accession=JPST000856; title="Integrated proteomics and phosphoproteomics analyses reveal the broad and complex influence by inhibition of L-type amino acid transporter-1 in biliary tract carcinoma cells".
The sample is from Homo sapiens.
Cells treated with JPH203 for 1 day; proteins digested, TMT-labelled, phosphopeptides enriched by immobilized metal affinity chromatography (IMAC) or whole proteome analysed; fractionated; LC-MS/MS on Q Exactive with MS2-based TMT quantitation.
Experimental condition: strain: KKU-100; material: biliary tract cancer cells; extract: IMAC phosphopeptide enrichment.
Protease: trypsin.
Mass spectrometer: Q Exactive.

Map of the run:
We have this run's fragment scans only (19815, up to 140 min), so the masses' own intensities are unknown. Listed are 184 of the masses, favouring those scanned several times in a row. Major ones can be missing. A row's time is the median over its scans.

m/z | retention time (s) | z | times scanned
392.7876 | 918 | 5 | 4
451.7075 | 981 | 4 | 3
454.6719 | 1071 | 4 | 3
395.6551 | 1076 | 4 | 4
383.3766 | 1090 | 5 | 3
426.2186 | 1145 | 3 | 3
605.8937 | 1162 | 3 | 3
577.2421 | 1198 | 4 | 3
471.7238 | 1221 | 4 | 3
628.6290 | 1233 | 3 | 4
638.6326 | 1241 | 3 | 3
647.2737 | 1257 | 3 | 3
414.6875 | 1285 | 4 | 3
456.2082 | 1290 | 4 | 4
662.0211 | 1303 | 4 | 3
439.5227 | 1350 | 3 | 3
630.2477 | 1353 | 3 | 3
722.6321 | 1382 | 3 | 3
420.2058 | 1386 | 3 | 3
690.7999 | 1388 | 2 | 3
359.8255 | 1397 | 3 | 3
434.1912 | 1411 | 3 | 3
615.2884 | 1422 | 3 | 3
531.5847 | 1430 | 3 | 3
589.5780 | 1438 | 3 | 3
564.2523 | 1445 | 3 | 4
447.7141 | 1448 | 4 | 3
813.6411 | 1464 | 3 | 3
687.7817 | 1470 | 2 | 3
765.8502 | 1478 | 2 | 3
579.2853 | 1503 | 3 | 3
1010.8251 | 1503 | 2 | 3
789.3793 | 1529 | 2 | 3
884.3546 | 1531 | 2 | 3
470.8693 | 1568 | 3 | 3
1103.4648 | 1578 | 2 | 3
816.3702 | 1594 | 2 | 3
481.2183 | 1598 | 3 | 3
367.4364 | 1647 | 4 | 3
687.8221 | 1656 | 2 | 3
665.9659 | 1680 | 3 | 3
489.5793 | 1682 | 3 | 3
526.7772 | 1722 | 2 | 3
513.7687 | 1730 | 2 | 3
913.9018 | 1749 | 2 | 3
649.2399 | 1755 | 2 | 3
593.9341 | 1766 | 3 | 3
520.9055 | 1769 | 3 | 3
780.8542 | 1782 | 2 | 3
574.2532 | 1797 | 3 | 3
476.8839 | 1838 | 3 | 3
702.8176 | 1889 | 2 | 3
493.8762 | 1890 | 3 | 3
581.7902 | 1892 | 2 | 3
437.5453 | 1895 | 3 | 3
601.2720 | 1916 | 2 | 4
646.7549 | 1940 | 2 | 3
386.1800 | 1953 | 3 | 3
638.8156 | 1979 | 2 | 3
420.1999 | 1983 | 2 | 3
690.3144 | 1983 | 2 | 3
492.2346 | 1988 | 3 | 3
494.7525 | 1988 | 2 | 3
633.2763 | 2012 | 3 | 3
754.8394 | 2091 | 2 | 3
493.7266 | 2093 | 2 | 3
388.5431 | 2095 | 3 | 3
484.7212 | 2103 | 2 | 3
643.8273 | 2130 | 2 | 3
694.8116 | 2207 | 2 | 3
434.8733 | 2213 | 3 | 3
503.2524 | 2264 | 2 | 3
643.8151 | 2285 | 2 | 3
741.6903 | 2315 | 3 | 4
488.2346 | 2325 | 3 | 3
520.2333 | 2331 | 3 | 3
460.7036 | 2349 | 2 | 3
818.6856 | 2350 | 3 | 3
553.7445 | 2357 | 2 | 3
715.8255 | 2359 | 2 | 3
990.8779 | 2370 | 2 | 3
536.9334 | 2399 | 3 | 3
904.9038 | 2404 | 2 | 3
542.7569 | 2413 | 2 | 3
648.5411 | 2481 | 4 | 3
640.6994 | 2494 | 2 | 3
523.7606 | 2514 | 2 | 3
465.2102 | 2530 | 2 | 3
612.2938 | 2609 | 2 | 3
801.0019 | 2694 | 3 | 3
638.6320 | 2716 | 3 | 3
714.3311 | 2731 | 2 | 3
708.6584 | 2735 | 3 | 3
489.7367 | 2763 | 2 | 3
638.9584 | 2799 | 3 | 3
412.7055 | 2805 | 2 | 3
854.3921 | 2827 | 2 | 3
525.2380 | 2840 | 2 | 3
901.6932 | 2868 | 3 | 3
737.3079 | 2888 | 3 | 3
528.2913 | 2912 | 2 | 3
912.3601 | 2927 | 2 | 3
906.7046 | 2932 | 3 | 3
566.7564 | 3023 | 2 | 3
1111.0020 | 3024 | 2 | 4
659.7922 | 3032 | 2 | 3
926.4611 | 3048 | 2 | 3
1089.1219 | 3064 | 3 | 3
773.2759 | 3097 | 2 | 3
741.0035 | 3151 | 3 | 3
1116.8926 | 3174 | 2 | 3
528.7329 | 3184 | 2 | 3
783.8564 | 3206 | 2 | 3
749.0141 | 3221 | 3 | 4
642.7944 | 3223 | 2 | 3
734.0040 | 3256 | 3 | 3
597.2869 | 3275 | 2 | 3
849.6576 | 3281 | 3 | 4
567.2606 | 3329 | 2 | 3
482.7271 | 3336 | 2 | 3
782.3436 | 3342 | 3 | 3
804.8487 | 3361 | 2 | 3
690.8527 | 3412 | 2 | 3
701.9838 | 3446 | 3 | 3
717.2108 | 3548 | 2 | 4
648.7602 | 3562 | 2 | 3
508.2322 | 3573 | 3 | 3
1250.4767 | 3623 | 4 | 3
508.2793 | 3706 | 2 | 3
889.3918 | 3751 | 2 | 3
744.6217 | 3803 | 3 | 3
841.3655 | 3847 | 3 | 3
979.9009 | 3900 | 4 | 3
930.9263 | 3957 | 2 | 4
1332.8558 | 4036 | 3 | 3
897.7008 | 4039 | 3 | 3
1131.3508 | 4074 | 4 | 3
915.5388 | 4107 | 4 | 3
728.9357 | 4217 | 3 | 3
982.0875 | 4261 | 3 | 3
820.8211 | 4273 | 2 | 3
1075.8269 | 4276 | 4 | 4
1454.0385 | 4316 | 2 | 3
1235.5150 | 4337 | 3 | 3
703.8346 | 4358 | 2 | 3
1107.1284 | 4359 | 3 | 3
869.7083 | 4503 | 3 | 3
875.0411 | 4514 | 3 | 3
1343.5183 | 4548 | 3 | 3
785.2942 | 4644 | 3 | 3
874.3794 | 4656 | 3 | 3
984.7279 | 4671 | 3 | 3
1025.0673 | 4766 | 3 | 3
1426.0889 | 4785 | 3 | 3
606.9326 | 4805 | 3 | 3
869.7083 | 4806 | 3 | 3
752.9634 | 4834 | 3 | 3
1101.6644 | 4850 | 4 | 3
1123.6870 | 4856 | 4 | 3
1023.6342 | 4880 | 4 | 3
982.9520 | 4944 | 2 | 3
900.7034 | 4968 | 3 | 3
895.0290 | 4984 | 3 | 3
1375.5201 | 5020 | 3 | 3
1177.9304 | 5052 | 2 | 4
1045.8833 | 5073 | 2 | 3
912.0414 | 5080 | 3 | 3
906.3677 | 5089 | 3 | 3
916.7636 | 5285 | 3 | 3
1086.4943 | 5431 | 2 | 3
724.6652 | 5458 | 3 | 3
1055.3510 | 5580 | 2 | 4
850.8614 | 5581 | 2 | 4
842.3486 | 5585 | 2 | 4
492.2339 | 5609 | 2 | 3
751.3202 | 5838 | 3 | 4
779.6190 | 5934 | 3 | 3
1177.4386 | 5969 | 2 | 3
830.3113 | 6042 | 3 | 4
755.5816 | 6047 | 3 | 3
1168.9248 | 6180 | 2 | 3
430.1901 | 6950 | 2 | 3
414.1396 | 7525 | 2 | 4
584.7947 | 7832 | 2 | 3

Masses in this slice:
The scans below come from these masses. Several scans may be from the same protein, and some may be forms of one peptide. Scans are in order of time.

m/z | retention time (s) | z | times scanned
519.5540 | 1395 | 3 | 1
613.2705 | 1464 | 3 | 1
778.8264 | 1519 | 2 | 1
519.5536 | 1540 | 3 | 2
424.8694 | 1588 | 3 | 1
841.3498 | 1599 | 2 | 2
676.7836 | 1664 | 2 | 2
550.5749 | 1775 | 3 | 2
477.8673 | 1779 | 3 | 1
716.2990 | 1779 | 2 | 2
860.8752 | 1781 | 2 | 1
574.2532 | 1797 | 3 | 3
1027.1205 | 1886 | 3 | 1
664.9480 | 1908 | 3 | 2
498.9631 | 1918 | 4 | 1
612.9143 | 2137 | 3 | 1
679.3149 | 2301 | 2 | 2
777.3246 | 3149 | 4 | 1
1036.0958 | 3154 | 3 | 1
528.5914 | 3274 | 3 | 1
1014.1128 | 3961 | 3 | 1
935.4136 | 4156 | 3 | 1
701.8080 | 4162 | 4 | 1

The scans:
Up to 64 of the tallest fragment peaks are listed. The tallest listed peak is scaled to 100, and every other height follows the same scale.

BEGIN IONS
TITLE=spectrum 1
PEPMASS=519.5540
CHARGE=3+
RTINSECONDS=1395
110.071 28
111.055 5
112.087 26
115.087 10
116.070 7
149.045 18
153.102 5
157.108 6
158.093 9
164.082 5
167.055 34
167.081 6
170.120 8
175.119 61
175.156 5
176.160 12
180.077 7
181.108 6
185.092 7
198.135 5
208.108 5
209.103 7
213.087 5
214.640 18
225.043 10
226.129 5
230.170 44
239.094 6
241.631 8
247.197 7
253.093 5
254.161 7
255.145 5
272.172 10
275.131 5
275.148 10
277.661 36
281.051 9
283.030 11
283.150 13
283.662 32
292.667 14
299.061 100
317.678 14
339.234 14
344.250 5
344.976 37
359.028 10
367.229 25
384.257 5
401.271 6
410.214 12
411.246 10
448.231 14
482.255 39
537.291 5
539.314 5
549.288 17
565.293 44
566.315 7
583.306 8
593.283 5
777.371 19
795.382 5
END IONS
Fragment ions: y1 at 175.119 | y3²⁺ at 214.640 | b1 at 367.229 | b2 at 482.255 | b2²⁺ at 241.631 | y1-H2O at 157.108 | y1-NH3 at 158.093 | y3-NH3 at 411.246 | y5-H3PO4²⁺ at 292.667 | b3-H3PO4 at 565.293 | b3-H3PO4²⁺ at 283.150 | b5-H3PO4 at 777.371 | a1 at 339.234 | imm H at 110.071 | imm R-NH3 at 112.087 | intact tag at 230.170
Proposed sequence: (tmt)-HDT(ph)PDSS(ph)PRR
Assignment confidence: more likely than not, 70%
Alternatives: (tmt)-HDTPDS(ph)S(ph)PRR (less likely, 15%); (tmt)-HDT(ph)PDS(ph)SPRR (less likely, 15%)
The doubt is over which residue is modified.
Protein: BUD13 homolog (BUD13, Q9BRD0)

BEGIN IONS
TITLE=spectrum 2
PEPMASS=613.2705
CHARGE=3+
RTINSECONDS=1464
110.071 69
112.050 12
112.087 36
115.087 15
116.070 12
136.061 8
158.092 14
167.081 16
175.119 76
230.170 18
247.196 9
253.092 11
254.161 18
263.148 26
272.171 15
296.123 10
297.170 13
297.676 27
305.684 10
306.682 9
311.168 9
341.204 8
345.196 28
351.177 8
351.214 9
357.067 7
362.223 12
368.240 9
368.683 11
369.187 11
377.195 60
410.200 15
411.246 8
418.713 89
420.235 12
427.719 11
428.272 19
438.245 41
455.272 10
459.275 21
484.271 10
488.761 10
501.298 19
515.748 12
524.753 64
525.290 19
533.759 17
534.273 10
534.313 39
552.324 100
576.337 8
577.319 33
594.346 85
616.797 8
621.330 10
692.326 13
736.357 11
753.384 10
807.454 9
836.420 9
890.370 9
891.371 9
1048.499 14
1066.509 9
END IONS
Fragment ions: y1 at 175.119 | y3 at 428.272 | y5 at 692.326 | b1 at 345.196 | b2 at 501.298 | b4 at 753.384 | b4²⁺ at 377.195 | y1-NH3 at 158.092 | y3-NH3 at 411.246 | y5-H3PO4 at 594.346 | y5-H3PO4²⁺ at 297.676 | b2-NH3 at 484.271 | b3-NH3 at 621.330 | b3-NH3²⁺ at 311.168 | b4-NH3 at 736.357 | b4-NH3²⁺ at 368.683 | b5-H3PO4 at 836.420 | b5-H3PO4²⁺ at 418.713 | b7-H3PO4 at 1048.499 | b7-H3PO4²⁺ at 524.753 | int HD at 253.092 | int PR at 254.161 | imm H at 110.071 | imm R-NH3 at 112.087 | intact tag at 230.170
Proposed sequence: (tmt)-DRHDT(ph)PDPS(ph)PRR
Assignment confidence: almost certain, 99%
Protein: BUD13 homolog (BUD13, Q9BRD0)

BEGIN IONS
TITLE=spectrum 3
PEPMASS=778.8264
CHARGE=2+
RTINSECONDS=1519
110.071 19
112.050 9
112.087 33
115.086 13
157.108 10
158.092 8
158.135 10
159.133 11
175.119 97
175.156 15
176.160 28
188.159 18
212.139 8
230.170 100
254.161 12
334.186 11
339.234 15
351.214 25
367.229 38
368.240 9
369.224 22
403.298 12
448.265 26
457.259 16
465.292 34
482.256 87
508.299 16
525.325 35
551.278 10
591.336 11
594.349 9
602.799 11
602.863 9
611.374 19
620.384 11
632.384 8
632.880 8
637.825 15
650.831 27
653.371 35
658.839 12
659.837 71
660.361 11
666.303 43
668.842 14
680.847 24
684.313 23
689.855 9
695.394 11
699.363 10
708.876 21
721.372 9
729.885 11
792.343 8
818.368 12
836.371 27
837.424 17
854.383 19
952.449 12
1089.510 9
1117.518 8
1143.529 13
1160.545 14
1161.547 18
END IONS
Fragment ions: y1 at 175.119 | y4 at 525.325 | b1 at 367.229 | b2 at 482.256 | b4 at 684.313 | y1-H2O at 157.108 | y1-NH3 at 158.092 | y4-NH3 at 508.299 | y5-H3PO4 at 594.349 | b3-H2O at 551.278 | b4-H2O at 666.303 | a1 at 339.234 | int PPR at 351.214 | imm H at 110.071 | imm R-NH3 at 112.087 | intact tag at 230.170
Proposed sequence: (tmt)-HDSDT(ph)S(ph)PPRR
Assignment confidence: about even, 55%
Alternatives: (tmt)-HDS(ph)DTS(ph)PPRR (about even, 45%)
The doubt is over which residue is modified.
Protein: BUD13 homolog (BUD13, Q9BRD0)

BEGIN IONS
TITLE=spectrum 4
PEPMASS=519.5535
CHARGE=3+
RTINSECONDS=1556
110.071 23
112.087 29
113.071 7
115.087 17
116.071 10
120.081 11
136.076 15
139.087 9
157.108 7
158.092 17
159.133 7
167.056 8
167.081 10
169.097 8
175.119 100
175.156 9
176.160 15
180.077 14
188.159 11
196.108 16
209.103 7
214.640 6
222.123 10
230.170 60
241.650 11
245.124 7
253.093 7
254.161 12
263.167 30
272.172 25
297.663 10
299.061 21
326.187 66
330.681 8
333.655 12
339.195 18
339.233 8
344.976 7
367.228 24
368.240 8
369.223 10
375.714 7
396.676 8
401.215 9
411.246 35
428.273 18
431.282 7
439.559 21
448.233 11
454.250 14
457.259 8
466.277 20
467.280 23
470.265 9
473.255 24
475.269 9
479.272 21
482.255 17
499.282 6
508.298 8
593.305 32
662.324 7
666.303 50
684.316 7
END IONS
Fragment ions: y1 at 175.119 | y3 at 428.273 | y3²⁺ at 214.640 | y4²⁺ at 263.167 | b1 at 367.228 | b2 at 482.255 | b4 at 684.316 | y1-H2O at 157.108 | y1-NH3 at 158.092 | y3-NH3 at 411.246 | y4-NH3 at 508.298 | b4-H2O at 666.303 | b4-H2O²⁺ at 333.655 | a1 at 339.233 | imm H at 110.071 | imm R-NH3 at 112.087 | intact tag at 230.170
Proposed sequence: (tmt)-HDSDT(ph)S(ph)PPRR
Assignment confidence: about even, 50%
Alternatives: (tmt)-HDS(ph)DTS(ph)PPRR (less likely, 35%); (tmt)-HDS(ph)DT(ph)SPPRR (less likely, 10%)
The doubt is over which residue is modified.
Protein: BUD13 homolog (BUD13, Q9BRD0)

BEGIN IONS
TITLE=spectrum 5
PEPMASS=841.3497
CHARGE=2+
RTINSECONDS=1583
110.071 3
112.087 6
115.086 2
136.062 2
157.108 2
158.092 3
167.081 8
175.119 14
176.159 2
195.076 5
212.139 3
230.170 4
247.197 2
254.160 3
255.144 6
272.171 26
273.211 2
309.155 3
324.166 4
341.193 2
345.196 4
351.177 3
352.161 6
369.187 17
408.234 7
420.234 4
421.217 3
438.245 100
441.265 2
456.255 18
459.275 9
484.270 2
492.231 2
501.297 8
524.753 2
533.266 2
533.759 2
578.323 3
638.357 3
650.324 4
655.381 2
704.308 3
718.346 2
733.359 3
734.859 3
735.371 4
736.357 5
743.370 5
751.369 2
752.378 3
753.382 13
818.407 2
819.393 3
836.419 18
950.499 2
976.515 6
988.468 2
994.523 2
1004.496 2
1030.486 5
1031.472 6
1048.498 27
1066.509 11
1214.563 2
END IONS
Against scan 2, this peptide measures about 156.10 Da lighter. Recurring here: scan 2's b1, b2, b4 and y1. Moved by the same mass: that scan's y3 to 272.171 (y2 here).
Fragment ions: y1 at 175.119 | y2 at 272.171 | b1 at 345.196 | b2 at 501.297 | b3 at 638.357 | b4 at 753.382 | y1-H2O at 157.108 | y1-NH3 at 158.092 | y2-H2O at 254.160 | y2-NH3 at 255.144 | y3-H3PO4 at 341.193 | y4-H3PO4 at 438.245 | y6-H3PO4 at 650.324 | b2-NH3 at 484.270 | b4-H2O at 735.371 | b4-NH3 at 736.357 | b5-H3PO4 at 836.419 | b7-H3PO4 at 1048.498 | b7-H3PO4²⁺ at 524.753 | imm H at 110.071 | imm R-NH3 at 112.087 | intact tag at 230.170
Proposed sequence: (tmt)-DRHDT(ph)PDPS(ph)PR
Assignment confidence: almost certain, 99%
Protein: BUD13 homolog (BUD13, Q9BRD0)

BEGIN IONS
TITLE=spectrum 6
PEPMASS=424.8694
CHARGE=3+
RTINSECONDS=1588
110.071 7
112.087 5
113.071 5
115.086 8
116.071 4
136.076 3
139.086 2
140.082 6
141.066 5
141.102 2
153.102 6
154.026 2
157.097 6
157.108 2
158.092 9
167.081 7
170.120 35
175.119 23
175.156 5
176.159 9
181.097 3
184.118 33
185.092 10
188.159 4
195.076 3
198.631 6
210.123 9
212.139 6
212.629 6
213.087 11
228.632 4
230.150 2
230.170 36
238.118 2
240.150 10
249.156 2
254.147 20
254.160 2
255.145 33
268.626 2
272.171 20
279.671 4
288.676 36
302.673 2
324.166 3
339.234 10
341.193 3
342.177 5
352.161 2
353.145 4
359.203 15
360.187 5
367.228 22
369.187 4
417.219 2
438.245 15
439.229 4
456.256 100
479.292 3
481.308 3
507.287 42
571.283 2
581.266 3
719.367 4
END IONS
Fragment ions: y1 at 175.119 | y2 at 272.171 | y3 at 359.203 | y4 at 456.256 | y4²⁺ at 228.632 | y5 at 571.283 | b1 at 367.228 | b1²⁺ at 184.118 | b2²⁺ at 212.629 | y1-H2O at 157.108 | y1-NH3 at 158.092 | y2-H2O at 254.160 | y2-NH3 at 255.145 | y3-H2O at 341.193 | y3-NH3 at 342.177 | y4-H2O at 438.245 | y4-NH3 at 439.229 | b3-H3PO4 at 507.287 | b3-H3PO4²⁺ at 254.147 | b4-H3PO4²⁺ at 302.673 | b5-H3PO4 at 719.367 | b5-H3PO4²⁺ at 360.187 | a1 at 339.234 | int PS-CO at 157.097 | int PS-H2O at 167.081 | int PS at 185.092 | int PD at 213.087 | imm H at 110.071 | imm R-NH3 at 112.087 | intact tag at 230.170
Proposed sequence: (tmt)-HGT(ph)PDPSPR
Assignment confidence: almost certain, 99%
Protein: BUD13 homolog (BUD13, Q9BRD0)

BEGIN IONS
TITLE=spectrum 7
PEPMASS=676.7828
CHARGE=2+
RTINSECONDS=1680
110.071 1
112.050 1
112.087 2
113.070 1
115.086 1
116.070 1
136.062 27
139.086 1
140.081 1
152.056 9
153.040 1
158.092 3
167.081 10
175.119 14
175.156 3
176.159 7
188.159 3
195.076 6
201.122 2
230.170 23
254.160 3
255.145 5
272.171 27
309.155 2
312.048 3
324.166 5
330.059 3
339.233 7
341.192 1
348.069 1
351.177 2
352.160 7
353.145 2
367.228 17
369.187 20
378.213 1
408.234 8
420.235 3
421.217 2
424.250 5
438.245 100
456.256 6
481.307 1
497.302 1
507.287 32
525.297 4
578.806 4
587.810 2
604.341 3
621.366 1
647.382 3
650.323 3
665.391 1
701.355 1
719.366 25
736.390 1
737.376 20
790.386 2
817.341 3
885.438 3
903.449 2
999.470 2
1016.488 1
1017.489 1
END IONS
Against scan 6, this peptide measures about 79.96 Da heavier. Recurring here: scan 6's b1, y1 and y2.
Fragment ions: y1 at 175.119 | y2 at 272.171 | b1 at 367.228 | b2 at 424.250 | b5 at 817.341 | y1-NH3 at 158.092 | y2-H2O at 254.160 | y2-NH3 at 255.145 | y3-H3PO4 at 341.192 | y4-H3PO4 at 438.245 | y6-H3PO4 at 650.323 | b3-H3PO4 at 507.287 | b4-H3PO4 at 604.341 | b5-H3PO4 at 719.366 | a1 at 339.233 | imm H at 110.071 | imm R-NH3 at 112.087 | intact tag at 230.170
Proposed sequence: (tmt)-HGT(ph)PDPS(ph)PR
Assignment confidence: almost certain, 99%
Protein: BUD13 homolog (BUD13, Q9BRD0)

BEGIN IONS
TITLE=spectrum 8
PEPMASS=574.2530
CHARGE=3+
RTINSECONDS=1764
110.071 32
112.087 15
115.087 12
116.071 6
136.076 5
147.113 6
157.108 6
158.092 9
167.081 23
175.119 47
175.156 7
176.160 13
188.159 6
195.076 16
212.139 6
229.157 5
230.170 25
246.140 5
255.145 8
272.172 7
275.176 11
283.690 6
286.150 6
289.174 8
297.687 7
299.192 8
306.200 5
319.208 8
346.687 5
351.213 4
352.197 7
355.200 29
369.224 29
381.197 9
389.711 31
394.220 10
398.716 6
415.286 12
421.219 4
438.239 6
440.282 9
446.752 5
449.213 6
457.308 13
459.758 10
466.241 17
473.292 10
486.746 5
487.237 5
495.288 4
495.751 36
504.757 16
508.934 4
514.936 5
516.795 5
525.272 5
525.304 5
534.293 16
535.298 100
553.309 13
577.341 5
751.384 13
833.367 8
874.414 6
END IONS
Fragment ions: y1 at 175.119 | y2 at 272.172 | y3 at 369.224 | b2 at 457.308 | b2²⁺ at 229.157 | b3²⁺ at 297.687 | b4²⁺ at 355.200 | y1-H2O at 157.108 | y1-NH3 at 158.092 | y2-NH3 at 255.145 | y3-H2O at 351.213 | y3-NH3 at 352.197 | y5-H3PO4 at 535.298 | b2-NH3 at 440.282 | b3-NH3 at 577.341 | b3-NH3²⁺ at 289.174 | b4-NH3²⁺ at 346.687 | b5-H3PO4²⁺ at 389.711 | b7-H3PO4²⁺ at 495.751 | imm H at 110.071 | imm R-NH3 at 112.087 | intact tag at 230.170
Proposed sequence: (tmt)-ARHDS(ph)PDPS(ph)PPR
Assignment confidence: almost certain, 99%
Protein: BUD13 homolog (BUD13, Q9BRD0)

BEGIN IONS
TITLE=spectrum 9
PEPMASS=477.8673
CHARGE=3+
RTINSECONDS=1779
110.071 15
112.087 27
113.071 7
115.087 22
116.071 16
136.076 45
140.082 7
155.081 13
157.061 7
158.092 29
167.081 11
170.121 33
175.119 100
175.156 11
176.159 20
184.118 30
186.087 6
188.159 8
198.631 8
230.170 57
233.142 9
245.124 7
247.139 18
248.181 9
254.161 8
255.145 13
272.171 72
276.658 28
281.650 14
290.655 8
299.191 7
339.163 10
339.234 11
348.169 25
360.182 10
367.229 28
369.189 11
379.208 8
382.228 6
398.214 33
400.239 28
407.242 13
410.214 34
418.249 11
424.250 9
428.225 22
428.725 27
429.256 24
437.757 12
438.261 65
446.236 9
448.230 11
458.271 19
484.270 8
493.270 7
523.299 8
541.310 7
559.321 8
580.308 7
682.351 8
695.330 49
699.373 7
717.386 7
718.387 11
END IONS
Fragment ions: y1 at 175.119 | y2 at 272.171 | b1 at 367.229 | b1²⁺ at 184.118 | b2 at 424.250 | y1-NH3 at 158.092 | y2-H2O at 254.161 | y2-NH3 at 255.145 | y4-H3PO4 at 428.225 | y5-H3PO4 at 541.310 | b3-H3PO4 at 493.270 | b3-H3PO4²⁺ at 247.139 | b4-H3PO4 at 580.308 | b4-H3PO4²⁺ at 290.655 | b5-H3PO4 at 695.330 | b5-H3PO4²⁺ at 348.169 | b7-H3PO4²⁺ at 448.230 | a1 at 339.234 | imm H at 110.071 | imm R-NH3 at 112.087 | intact tag at 230.170
Proposed sequence: (tmt)-HGS(ph)SDISS(ph)PR
Assignment confidence: more likely than not, 80%
Alternatives: (tmt)-HGSS(ph)DISS(ph)PR (less likely, 15%)
The doubt is over which residue is modified.
Protein: BUD13 homolog (BUD13, Q9BRD0)

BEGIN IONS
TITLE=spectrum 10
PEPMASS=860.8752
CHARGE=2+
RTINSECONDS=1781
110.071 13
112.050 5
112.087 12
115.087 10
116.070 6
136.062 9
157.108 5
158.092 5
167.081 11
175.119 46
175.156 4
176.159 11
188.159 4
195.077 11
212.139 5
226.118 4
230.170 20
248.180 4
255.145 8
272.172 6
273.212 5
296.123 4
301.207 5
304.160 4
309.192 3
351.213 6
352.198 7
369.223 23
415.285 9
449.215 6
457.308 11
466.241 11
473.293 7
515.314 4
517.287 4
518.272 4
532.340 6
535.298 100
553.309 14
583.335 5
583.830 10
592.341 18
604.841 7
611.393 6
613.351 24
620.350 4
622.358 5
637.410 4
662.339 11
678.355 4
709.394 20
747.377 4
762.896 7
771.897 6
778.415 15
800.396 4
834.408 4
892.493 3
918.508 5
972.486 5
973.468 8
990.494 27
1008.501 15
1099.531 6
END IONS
The same neutral mass as scan 8, at another charge and at about the same time. Shared peaks include that scan's b2, y1, y2 and y3.
Fragment ions: y1 at 175.119 | y2 at 272.172 | y3 at 369.223 | b1 at 301.207 | b2 at 457.308 | b4 at 709.394 | y1-H2O at 157.108 | y1-NH3 at 158.092 | y2-NH3 at 255.145 | y3-H2O at 351.213 | y3-NH3 at 352.198 | y5-H3PO4 at 535.298 | y7-H3PO4 at 747.377 | b5-H3PO4 at 778.415 | b7-H3PO4 at 990.494 | a1 at 273.212 | imm H at 110.071 | imm R-NH3 at 112.087 | intact tag at 230.170
Proposed sequence: (tmt)-ARHDS(ph)PDPS(ph)PPR
Assignment confidence: almost certain, 99%
Protein: BUD13 homolog (BUD13, Q9BRD0)

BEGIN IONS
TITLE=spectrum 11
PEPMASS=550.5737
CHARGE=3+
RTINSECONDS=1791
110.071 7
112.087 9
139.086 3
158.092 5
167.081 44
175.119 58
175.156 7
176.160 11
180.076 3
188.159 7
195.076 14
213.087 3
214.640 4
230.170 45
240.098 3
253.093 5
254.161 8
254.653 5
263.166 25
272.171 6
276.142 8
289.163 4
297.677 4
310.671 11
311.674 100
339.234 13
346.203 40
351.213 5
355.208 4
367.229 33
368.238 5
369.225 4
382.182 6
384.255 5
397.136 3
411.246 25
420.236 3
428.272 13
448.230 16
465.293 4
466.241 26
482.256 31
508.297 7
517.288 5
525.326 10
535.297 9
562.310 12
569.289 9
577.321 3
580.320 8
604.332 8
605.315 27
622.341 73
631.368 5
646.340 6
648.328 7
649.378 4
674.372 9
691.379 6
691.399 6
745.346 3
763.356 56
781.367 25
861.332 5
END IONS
Fragment ions: y1 at 175.119 | y3 at 428.272 | y3²⁺ at 214.640 | y4 at 525.326 | y4²⁺ at 263.166 | b1 at 367.229 | b2 at 482.256 | b5 at 861.332 | y1-NH3 at 158.092 | y3-NH3 at 411.246 | y4-NH3 at 508.297 | y4-NH3²⁺ at 254.653 | y5-H3PO4²⁺ at 297.677 | y6-H3PO4 at 691.399 | y6-H3PO4²⁺ at 346.203 | b3-H3PO4²⁺ at 276.142 | b4-H3PO4 at 648.328 | b5-H3PO4 at 763.356 | b5-H3PO4²⁺ at 382.182 | a1 at 339.234 | int PPR at 351.213 | imm H at 110.071 | imm R-NH3 at 112.087 | intact tag at 230.170
Proposed sequence: (tmt)-HDS(ph)PDPS(ph)PPRR
Assignment confidence: almost certain, 99%
Protein: BUD13 homolog (BUD13, Q9BRD0)

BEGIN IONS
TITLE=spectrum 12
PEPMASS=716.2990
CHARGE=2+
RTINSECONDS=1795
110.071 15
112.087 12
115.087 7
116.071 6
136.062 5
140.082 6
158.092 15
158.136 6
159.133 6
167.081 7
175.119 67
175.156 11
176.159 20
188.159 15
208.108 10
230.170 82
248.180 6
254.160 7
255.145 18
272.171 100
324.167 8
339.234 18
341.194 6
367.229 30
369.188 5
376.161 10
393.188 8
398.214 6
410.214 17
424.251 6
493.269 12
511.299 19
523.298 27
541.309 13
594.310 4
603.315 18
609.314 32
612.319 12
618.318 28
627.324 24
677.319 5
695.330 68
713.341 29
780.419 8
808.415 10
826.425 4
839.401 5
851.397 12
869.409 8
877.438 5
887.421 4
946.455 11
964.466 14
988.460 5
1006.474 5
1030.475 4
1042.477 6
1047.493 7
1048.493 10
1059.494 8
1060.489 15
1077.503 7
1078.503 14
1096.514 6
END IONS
Fragment ions: y1 at 175.119 | y2 at 272.171 | b1 at 367.229 | b2 at 424.251 | y1-NH3 at 158.092 | y2-H2O at 254.160 | y2-NH3 at 255.145 | y3-H3PO4 at 341.194 | y5-H3PO4 at 541.309 | b3-H3PO4 at 493.269 | b5-H3PO4 at 695.330 | b6-H3PO4 at 808.415 | a1 at 339.234 | imm H at 110.071 | imm R-NH3 at 112.087 | intact tag at 230.170
Proposed sequence: (tmt)-HGS(ph)SDISS(ph)PR
Assignment confidence: about even, 50%
Alternatives: (tmt)-HGSS(ph)DISS(ph)PR (less likely, 25%); (tmt)-HGSSDIS(ph)S(ph)PR (less likely, 20%)
The doubt is over which residue is modified.
Protein: BUD13 homolog (BUD13, Q9BRD0)

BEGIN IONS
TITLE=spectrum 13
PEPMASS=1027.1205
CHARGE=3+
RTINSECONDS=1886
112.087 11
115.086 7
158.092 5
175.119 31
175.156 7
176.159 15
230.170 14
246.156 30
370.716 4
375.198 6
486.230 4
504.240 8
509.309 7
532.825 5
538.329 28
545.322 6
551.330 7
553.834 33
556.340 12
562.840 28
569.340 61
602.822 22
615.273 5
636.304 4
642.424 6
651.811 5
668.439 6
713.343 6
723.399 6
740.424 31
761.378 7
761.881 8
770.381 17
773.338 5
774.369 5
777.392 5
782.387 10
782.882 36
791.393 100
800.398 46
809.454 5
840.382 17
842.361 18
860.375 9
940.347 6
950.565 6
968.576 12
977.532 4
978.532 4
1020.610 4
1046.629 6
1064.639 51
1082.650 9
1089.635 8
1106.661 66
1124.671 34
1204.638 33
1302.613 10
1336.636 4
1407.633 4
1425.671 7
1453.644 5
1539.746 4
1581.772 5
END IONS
Fragment ions: none made
Proposed sequence: no reliable match

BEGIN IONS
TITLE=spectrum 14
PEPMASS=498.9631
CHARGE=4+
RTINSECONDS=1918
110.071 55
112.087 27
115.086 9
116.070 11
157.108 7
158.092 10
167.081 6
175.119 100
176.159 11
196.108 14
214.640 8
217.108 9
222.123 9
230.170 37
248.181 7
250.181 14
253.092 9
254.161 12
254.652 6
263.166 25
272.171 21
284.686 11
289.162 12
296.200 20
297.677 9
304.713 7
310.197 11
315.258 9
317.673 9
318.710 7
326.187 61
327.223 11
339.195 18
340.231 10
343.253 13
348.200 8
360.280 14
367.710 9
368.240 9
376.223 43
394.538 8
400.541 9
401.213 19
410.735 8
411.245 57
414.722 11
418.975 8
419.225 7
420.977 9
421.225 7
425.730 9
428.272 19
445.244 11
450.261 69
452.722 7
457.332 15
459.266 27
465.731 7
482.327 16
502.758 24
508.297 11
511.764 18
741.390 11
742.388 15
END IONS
Fragment ions: y1 at 175.119 | y3 at 428.272 | y3²⁺ at 214.640 | y4²⁺ at 263.166 | b1 at 343.253 | b2²⁺ at 250.181 | b3²⁺ at 318.710 | b4²⁺ at 376.223 | y1-H2O at 157.108 | y1-NH3 at 158.092 | y3-NH3 at 411.245 | y4-NH3 at 508.297 | y4-NH3²⁺ at 254.652 | y5-H3PO4²⁺ at 297.677 | b2-NH3 at 482.327 | b3-NH3²⁺ at 310.197 | b4-NH3²⁺ at 367.710 | b5-H3PO4²⁺ at 410.735 | b7-H3PO4²⁺ at 511.764 | a1 at 315.258 | int HD at 253.092 | int PR at 254.161 | imm H at 110.071 | imm R-NH3 at 112.087 | intact tag at 230.170
Proposed sequence: (tmt)-IRHDS(ph)SDT(ph)S(ph)PPRR
Assignment confidence: about even, 55%
Alternatives: (tmt)-IRHDS(ph)S(ph)DTS(ph)PPRR (less likely, 25%); (tmt)-IRHDSS(ph)DT(ph)S(ph)PPRR (less likely, 15%)
The doubt is over which residue is modified.
Protein: BUD13 homolog (BUD13, Q9BRD0)

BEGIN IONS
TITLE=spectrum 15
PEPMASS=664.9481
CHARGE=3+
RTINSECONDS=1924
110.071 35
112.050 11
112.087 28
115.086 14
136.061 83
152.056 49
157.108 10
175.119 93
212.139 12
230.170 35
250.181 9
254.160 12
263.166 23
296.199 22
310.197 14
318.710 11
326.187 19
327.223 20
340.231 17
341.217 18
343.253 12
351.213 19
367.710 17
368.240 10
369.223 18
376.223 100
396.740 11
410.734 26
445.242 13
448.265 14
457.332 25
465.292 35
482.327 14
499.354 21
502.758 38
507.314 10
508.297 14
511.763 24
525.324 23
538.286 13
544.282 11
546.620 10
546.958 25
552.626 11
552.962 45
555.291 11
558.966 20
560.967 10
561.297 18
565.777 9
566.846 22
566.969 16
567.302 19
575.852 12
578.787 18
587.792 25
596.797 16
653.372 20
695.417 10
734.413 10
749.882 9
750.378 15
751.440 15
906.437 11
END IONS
Fragment ions: y1 at 175.119 | y4 at 525.324 | y4²⁺ at 263.166 | b1 at 343.253 | b2 at 499.354 | b2²⁺ at 250.181 | b3²⁺ at 318.710 | b4 at 751.440 | b4²⁺ at 376.223 | y1-H2O at 157.108 | y4-H2O at 507.314 | y4-NH3 at 508.297 | b2-NH3 at 482.327 | b3-NH3²⁺ at 310.197 | b4-NH3 at 734.413 | b4-NH3²⁺ at 367.710 | b5-H3PO4²⁺ at 410.734 | b7-H3PO4²⁺ at 511.763 | int PPR at 351.213 | imm H at 110.071 | imm R-NH3 at 112.087 | intact tag at 230.170
Proposed sequence: (tmt)-IRHDS(ph)SDT(ph)S(ph)PPRR
Assignment confidence: more likely than not, 65%
Alternatives: (tmt)-IRHDSS(ph)DT(ph)S(ph)PPRR (less likely, 20%); (tmt)-IRHDS(ph)S(ph)DTS(ph)PPRR (less likely, 10%)
The doubt is over which residue is modified.
Protein: BUD13 homolog (BUD13, Q9BRD0)

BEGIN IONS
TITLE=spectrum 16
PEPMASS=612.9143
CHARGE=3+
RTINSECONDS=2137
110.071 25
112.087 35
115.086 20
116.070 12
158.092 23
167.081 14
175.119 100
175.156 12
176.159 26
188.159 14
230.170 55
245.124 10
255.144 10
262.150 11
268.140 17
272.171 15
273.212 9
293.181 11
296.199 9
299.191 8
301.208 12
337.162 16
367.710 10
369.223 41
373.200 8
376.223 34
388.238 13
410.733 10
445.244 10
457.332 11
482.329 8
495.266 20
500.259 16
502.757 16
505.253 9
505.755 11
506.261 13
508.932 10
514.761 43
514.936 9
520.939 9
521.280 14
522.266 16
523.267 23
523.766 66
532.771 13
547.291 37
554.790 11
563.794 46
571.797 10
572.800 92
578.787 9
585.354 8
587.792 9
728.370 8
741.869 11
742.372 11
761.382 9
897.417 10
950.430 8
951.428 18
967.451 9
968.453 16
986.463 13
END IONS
Fragment ions: y1 at 175.119 | y2 at 272.171 | y3 at 369.223 | b4²⁺ at 376.223 | y1-NH3 at 158.092 | y2-NH3 at 255.144 | b2-NH3 at 482.329 | b4-NH3²⁺ at 367.710 | b5-H3PO4²⁺ at 410.733 | imm H at 110.071 | imm R-NH3 at 112.087 | intact tag at 230.170
Proposed sequence: (tmt)-IRHDS(ph)SDT(ph)S(ph)PPR
Assignment confidence: less likely, 35%
Alternatives: (tmt)-IRHDS(ph)S(ph)DTS(ph)PPR (less likely, 30%); another sequence or form (less likely, 35%)
The doubt is over which residue is modified.
Protein: BUD13 homolog (BUD13, Q9BRD0), if the peptide is right

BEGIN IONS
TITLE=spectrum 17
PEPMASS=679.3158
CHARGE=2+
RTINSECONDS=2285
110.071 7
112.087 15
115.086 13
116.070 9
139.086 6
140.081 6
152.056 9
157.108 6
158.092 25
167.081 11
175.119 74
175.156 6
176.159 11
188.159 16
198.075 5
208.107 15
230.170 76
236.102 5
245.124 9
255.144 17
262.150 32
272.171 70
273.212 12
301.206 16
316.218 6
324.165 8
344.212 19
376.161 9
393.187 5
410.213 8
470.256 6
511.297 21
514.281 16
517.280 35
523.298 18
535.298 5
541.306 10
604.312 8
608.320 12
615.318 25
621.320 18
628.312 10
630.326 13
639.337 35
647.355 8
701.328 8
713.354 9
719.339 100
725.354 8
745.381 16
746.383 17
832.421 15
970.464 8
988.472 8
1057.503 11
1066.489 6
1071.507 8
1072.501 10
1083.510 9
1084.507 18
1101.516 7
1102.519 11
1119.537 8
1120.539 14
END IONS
Fragment ions: y1 at 175.119 | y2 at 272.171 | b1 at 301.206 | b3 at 517.280 | b4 at 604.312 | b5 at 719.339 | b6 at 832.421 | y1-H2O at 157.108 | y1-NH3 at 158.092 | y2-NH3 at 255.144 | y5-H3PO4 at 541.306 | b5-H2O at 701.328 | b8-H3PO4 at 988.472 | a1 at 273.212 | prec-H3PO4²⁺ at 630.326 | imm R-NH3 at 112.087 | intact tag at 230.170
Proposed sequence: (tmt)-ATDSDLSS(ph)PR
Assignment confidence: highly likely, 95%
Protein: BUD13 homolog (BUD13, Q9BRD0)

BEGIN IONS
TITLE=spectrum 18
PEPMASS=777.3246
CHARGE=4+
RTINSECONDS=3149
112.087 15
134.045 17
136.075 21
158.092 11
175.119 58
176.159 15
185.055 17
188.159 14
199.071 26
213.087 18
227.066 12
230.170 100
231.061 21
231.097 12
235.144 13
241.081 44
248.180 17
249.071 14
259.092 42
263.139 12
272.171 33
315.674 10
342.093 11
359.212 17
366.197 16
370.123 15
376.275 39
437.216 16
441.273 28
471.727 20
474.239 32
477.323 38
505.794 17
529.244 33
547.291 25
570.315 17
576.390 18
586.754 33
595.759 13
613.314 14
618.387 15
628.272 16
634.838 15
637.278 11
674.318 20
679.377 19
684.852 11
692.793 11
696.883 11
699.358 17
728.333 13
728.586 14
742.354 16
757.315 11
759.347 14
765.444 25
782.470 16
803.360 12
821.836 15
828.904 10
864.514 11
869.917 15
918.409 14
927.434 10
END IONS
Fragment ions: y1 at 175.119 | y4 at 782.470 | y5²⁺ at 441.273 | y6²⁺ at 505.794 | y7²⁺ at 570.315 | y8²⁺ at 634.838 | y9²⁺ at 699.358 | b1 at 359.212 | b2 at 474.239 | b3²⁺ at 315.674 | b5²⁺ at 437.216 | y1-NH3 at 158.092 | y4-NH3 at 765.444 | y5-NH3 at 864.514 | y12-H3PO4²⁺ at 869.917 | y13-H3PO4²⁺ at 927.434 | b3-NH3 at 613.314 | b4-NH3 at 742.354 | b6-H3PO4²⁺ at 471.727 | b7-H3PO4²⁺ at 529.244 | b8-H3PO4²⁺ at 586.754 | imm R-NH3 at 112.087 | imm Y at 136.075 | intact tag at 230.170
Proposed sequence: (tmt)-EDRENS(ph)DDT(ph)EEEEEEVSYK(tmt)R
Assignment confidence: almost certain, 99%
Protein: Zinc finger protein 652 (ZNF652, Q9Y2D9)

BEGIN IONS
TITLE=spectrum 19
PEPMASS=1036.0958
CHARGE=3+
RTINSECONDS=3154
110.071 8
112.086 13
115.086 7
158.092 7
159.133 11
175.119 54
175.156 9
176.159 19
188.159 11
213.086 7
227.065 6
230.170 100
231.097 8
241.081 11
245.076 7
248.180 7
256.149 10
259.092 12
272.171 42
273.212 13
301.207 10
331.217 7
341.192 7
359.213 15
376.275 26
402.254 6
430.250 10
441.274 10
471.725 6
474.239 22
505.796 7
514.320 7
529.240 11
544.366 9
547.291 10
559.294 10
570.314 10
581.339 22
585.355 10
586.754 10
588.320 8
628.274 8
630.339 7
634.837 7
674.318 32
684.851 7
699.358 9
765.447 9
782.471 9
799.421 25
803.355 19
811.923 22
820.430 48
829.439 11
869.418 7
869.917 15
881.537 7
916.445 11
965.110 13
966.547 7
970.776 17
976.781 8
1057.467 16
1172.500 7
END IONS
The same neutral mass as scan 18, in a different charge state and at about the same time. Shared peaks include scan 18's b2, y1, y4, y5²⁺, y6²⁺, y7²⁺, y8²⁺ and y9²⁺.
Fragment ions: y1 at 175.119 | y4 at 782.471 | y5 at 881.537 | y5²⁺ at 441.274 | y6²⁺ at 505.796 | y7²⁺ at 570.314 | y8²⁺ at 634.837 | y9²⁺ at 699.358 | b1 at 359.213 | b2 at 474.239 | b3 at 630.339 | y1-NH3 at 158.092 | y4-NH3 at 765.447 | y12-H3PO4²⁺ at 869.917 | b6-H3PO4²⁺ at 471.725 | b7-H3PO4 at 1057.467 | b7-H3PO4²⁺ at 529.240 | b8-H3PO4 at 1172.500 | b8-H3PO4²⁺ at 586.754 | a1 at 331.217 | imm R-NH3 at 112.086 | intact tag at 230.170
Proposed sequence: (tmt)-EDRENS(ph)DDT(ph)EEEEEEVSYK(tmt)R
Assignment confidence: almost certain, 99%
Protein: Zinc finger protein 652 (ZNF652, Q9Y2D9)

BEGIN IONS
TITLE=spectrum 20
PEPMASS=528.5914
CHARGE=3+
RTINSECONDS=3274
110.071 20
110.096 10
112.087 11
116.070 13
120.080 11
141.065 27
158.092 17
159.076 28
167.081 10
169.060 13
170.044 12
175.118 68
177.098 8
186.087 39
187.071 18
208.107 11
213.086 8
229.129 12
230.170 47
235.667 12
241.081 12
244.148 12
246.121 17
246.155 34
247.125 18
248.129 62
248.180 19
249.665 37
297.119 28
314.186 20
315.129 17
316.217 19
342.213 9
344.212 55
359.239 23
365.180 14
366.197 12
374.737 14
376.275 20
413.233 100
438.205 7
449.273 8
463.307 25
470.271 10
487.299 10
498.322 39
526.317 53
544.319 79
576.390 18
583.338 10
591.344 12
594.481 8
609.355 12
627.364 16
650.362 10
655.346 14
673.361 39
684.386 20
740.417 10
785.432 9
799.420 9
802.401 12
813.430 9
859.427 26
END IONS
Fragment ions: y1 at 175.118 | y2 at 246.155 | y3 at 359.239 | y4 at 487.299 | y5 at 544.319 | y6 at 673.361 | y7 at 802.401 | y8 at 859.427 | b1 at 344.212 | y1-NH3 at 158.092 | y2-NH3 at 229.129 | y3-NH3 at 342.213 | y4-NH3 at 470.271 | y6-H2O at 655.346 | b2-H3PO4 at 413.233 | b3-H3PO4 at 526.317 | b4-H3PO4 at 627.364 | b5-H3PO4 at 684.386 | b6-H3PO4 at 813.430 | a1 at 316.217 | int TG-H2O at 141.065 | int TG at 159.076 | int GE-H2O at 169.060 | int GQ at 186.087 | int GE at 187.071 | int EGQ-H2O at 297.119 | int EGQ at 315.129 | imm R-NH3 at 112.087 | intact tag at 230.170
Proposed sequence: (tmt)-NS(ph)LTGEEGQLAR
Assignment confidence: almost certain, 98%
Protein: Sphingosine-1-phosphate phosphatase 1 (SGPP1, Q9BX95)

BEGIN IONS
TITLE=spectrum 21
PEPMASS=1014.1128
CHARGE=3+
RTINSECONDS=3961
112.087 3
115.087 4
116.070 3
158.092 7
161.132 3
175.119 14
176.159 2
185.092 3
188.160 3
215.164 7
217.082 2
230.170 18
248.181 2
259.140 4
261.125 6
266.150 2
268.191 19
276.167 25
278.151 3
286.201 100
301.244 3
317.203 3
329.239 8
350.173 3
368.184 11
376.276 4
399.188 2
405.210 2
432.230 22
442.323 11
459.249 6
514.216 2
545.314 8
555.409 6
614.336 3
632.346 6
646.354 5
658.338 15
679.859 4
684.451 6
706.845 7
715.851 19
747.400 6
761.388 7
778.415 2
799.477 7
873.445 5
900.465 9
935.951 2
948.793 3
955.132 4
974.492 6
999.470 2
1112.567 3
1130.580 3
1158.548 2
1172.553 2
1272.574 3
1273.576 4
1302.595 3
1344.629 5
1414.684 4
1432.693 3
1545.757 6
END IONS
Fragment ions: y1 at 175.119 | y2 at 276.167 | y3 at 405.210 | y6 at 646.354 | y7 at 747.400 | b1 at 317.203 | b2 at 432.230 | b3 at 545.314 | b4 at 632.346 | b5 at 761.388 | b6²⁺ at 459.249 | b10²⁺ at 658.338 | b11²⁺ at 715.851 | y1-NH3 at 158.092 | y2-NH3 at 259.140 | y9-H3PO4 at 873.445 | y10-H3PO4 at 974.492 | b4-H2O at 614.336 | b6-NH3 at 900.465 | b11-H2O²⁺ at 706.845 | b15-H3PO4²⁺ at 935.951 | int PSVD at 399.188 | int PSVDD at 514.216 | imm R-NH3 at 112.087 | intact tag at 230.170
Proposed sequence: (tmt)-SDISERPSVDDIES(ph)ETGS(ph)TGALETR
Assignment confidence: more likely than not, 80%
Alternatives: (tmt)-SDISERPSVDDIES(ph)ET(ph)GSTGALETR (less likely, 10%)
The doubt is over which residue is modified.
Protein: Phospholipid transfer protein C2CD2L (C2CD2L, O14523)

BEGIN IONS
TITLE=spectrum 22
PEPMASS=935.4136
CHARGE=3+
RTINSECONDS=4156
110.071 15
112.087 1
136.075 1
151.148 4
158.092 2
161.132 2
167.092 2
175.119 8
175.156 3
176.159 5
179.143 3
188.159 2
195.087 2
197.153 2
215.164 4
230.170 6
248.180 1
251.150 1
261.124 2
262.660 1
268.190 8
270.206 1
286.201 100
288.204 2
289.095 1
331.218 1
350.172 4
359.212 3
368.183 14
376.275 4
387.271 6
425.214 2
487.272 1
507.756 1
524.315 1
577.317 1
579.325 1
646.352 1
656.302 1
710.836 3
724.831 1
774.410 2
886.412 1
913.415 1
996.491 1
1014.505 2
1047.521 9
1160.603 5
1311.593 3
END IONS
Fragment ions: y1 at 175.119 | y2 at 288.204 | y3 at 387.271 | y6 at 646.352 | y7 at 774.410 | y9 at 1047.521 | y10 at 1160.603 | y1-NH3 at 158.092 | imm H at 110.071 | imm R-NH3 at 112.087 | intact tag at 230.170
Proposed sequence: (tmt)-S(ph)RS(ph)IEDDEEGHLIC(cam)QSGDVLR
Assignment confidence: highly likely, 90%
Protein: Dual specificity protein kinase CLK4 (CLK4, Q9HAZ1)

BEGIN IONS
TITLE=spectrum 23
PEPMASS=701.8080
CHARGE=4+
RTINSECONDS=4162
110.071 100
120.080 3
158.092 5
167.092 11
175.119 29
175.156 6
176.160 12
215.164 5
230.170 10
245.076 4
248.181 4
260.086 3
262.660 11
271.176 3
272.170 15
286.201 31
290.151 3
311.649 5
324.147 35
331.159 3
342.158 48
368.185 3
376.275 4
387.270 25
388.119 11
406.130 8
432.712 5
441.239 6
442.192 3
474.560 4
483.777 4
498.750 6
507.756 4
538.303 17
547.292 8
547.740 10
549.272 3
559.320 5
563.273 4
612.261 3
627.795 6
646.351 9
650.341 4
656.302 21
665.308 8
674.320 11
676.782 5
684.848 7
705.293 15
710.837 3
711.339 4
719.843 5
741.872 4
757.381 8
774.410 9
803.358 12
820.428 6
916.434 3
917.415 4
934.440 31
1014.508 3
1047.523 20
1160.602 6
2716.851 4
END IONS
Same neutral mass as scan 22, in a different charge state and at about the same time. Shared peaks include that scan's y1, y3, y6, y7, y9 and y10.
Fragment ions: y1 at 175.119 | y3 at 387.270 | y5 at 559.320 | y6 at 646.351 | y7 at 774.410 | y8 at 934.440 | y9 at 1047.523 | y10 at 1160.602 | y20³⁺ at 803.358 | y1-NH3 at 158.092 | y2-NH3 at 271.176 | y7-NH3 at 757.381 | y8-H2O at 916.434 | y8-NH3 at 917.415 | b3-H3PO4²⁺ at 311.649 | b5-H3PO4²⁺ at 432.712 | b7-H3PO4²⁺ at 547.740 | b8-H3PO4²⁺ at 612.261 | b9-H3PO4²⁺ at 676.782 | b10-H3PO4²⁺ at 705.293 | int ED at 245.076 | int SGD at 260.086 | imm H at 110.071 | intact tag at 230.170
Proposed sequence: (tmt)-S(ph)RS(ph)IEDDEEGHLIC(cam)QSGDVLR
Assignment confidence: almost certain, 99%
Protein: Dual specificity protein kinase CLK4 (CLK4, Q9HAZ1)

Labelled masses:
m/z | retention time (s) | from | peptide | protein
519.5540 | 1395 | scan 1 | (tmt)-HDT(ph)PDSS(ph)PRR (site uncertain) | BUD13
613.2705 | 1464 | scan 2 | (tmt)-DRHDT(ph)PDPS(ph)PRR | BUD13
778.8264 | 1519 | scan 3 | (tmt)-HDSDT(ph)S(ph)PPRR (site uncertain) | BUD13
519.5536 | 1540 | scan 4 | (tmt)-HDSDT(ph)S(ph)PPRR (site uncertain) | BUD13
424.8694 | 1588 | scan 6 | (tmt)-HGT(ph)PDPSPR | BUD13
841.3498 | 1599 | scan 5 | (tmt)-DRHDT(ph)PDPS(ph)PR | BUD13
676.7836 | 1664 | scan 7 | (tmt)-HGT(ph)PDPS(ph)PR | BUD13
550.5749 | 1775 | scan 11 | (tmt)-HDS(ph)PDPS(ph)PPRR | BUD13
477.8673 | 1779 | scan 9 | (tmt)-HGS(ph)SDISS(ph)PR (site uncertain) | BUD13
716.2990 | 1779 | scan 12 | (tmt)-HGS(ph)SDISS(ph)PR (site uncertain) | BUD13
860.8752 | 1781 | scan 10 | (tmt)-ARHDS(ph)PDPS(ph)PPR | BUD13
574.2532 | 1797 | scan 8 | (tmt)-ARHDS(ph)PDPS(ph)PPR | BUD13
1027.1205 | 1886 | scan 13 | not assigned | -
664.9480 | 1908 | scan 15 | (tmt)-IRHDS(ph)SDT(ph)S(ph)PPRR (site uncertain) | BUD13
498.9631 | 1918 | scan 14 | (tmt)-IRHDS(ph)SDT(ph)S(ph)PPRR (site uncertain) | BUD13
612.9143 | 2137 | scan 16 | (tmt)-IRHDS(ph)SDT(ph)S(ph)PPR (only a guess) | BUD13, if the peptide is right
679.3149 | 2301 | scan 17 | (tmt)-ATDSDLSS(ph)PR | BUD13
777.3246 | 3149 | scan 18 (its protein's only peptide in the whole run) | (tmt)-EDRENS(ph)DDT(ph)EEEEEEVSYK(tmt)R | ZNF652 (rests on one peptide)
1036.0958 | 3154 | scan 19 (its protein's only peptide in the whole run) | (tmt)-EDRENS(ph)DDT(ph)EEEEEEVSYK(tmt)R | ZNF652 (rests on one peptide)
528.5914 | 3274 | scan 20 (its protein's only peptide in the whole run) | (tmt)-NS(ph)LTGEEGQLAR | SGPP1 (rests on one peptide)
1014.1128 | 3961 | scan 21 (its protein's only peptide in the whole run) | (tmt)-SDISERPSVDDIES(ph)ETGS(ph)TGALETR (site uncertain) | C2CD2L (rests on one peptide)
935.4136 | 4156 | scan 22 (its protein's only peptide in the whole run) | (tmt)-S(ph)RS(ph)IEDDEEGHLIC(cam)QSGDVLR | CLK4 (rests on one peptide)
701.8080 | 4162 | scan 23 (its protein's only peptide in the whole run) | (tmt)-S(ph)RS(ph)IEDDEEGHLIC(cam)QSGDVLR | CLK4 (rests on one peptide)

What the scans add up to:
- Scans 1, 2, 3, 4, 5, 6, 7, 8, 9, 10, 11, 12, 14, 15 and 17: 10 peptides of BUD13 homolog (BUD13, Q9BRD0). These scans cover residues 121-130, 133-141, 143-154, 170-205, 233-242 and 351-360 of its 619 residues. Scan 16 may belong here too.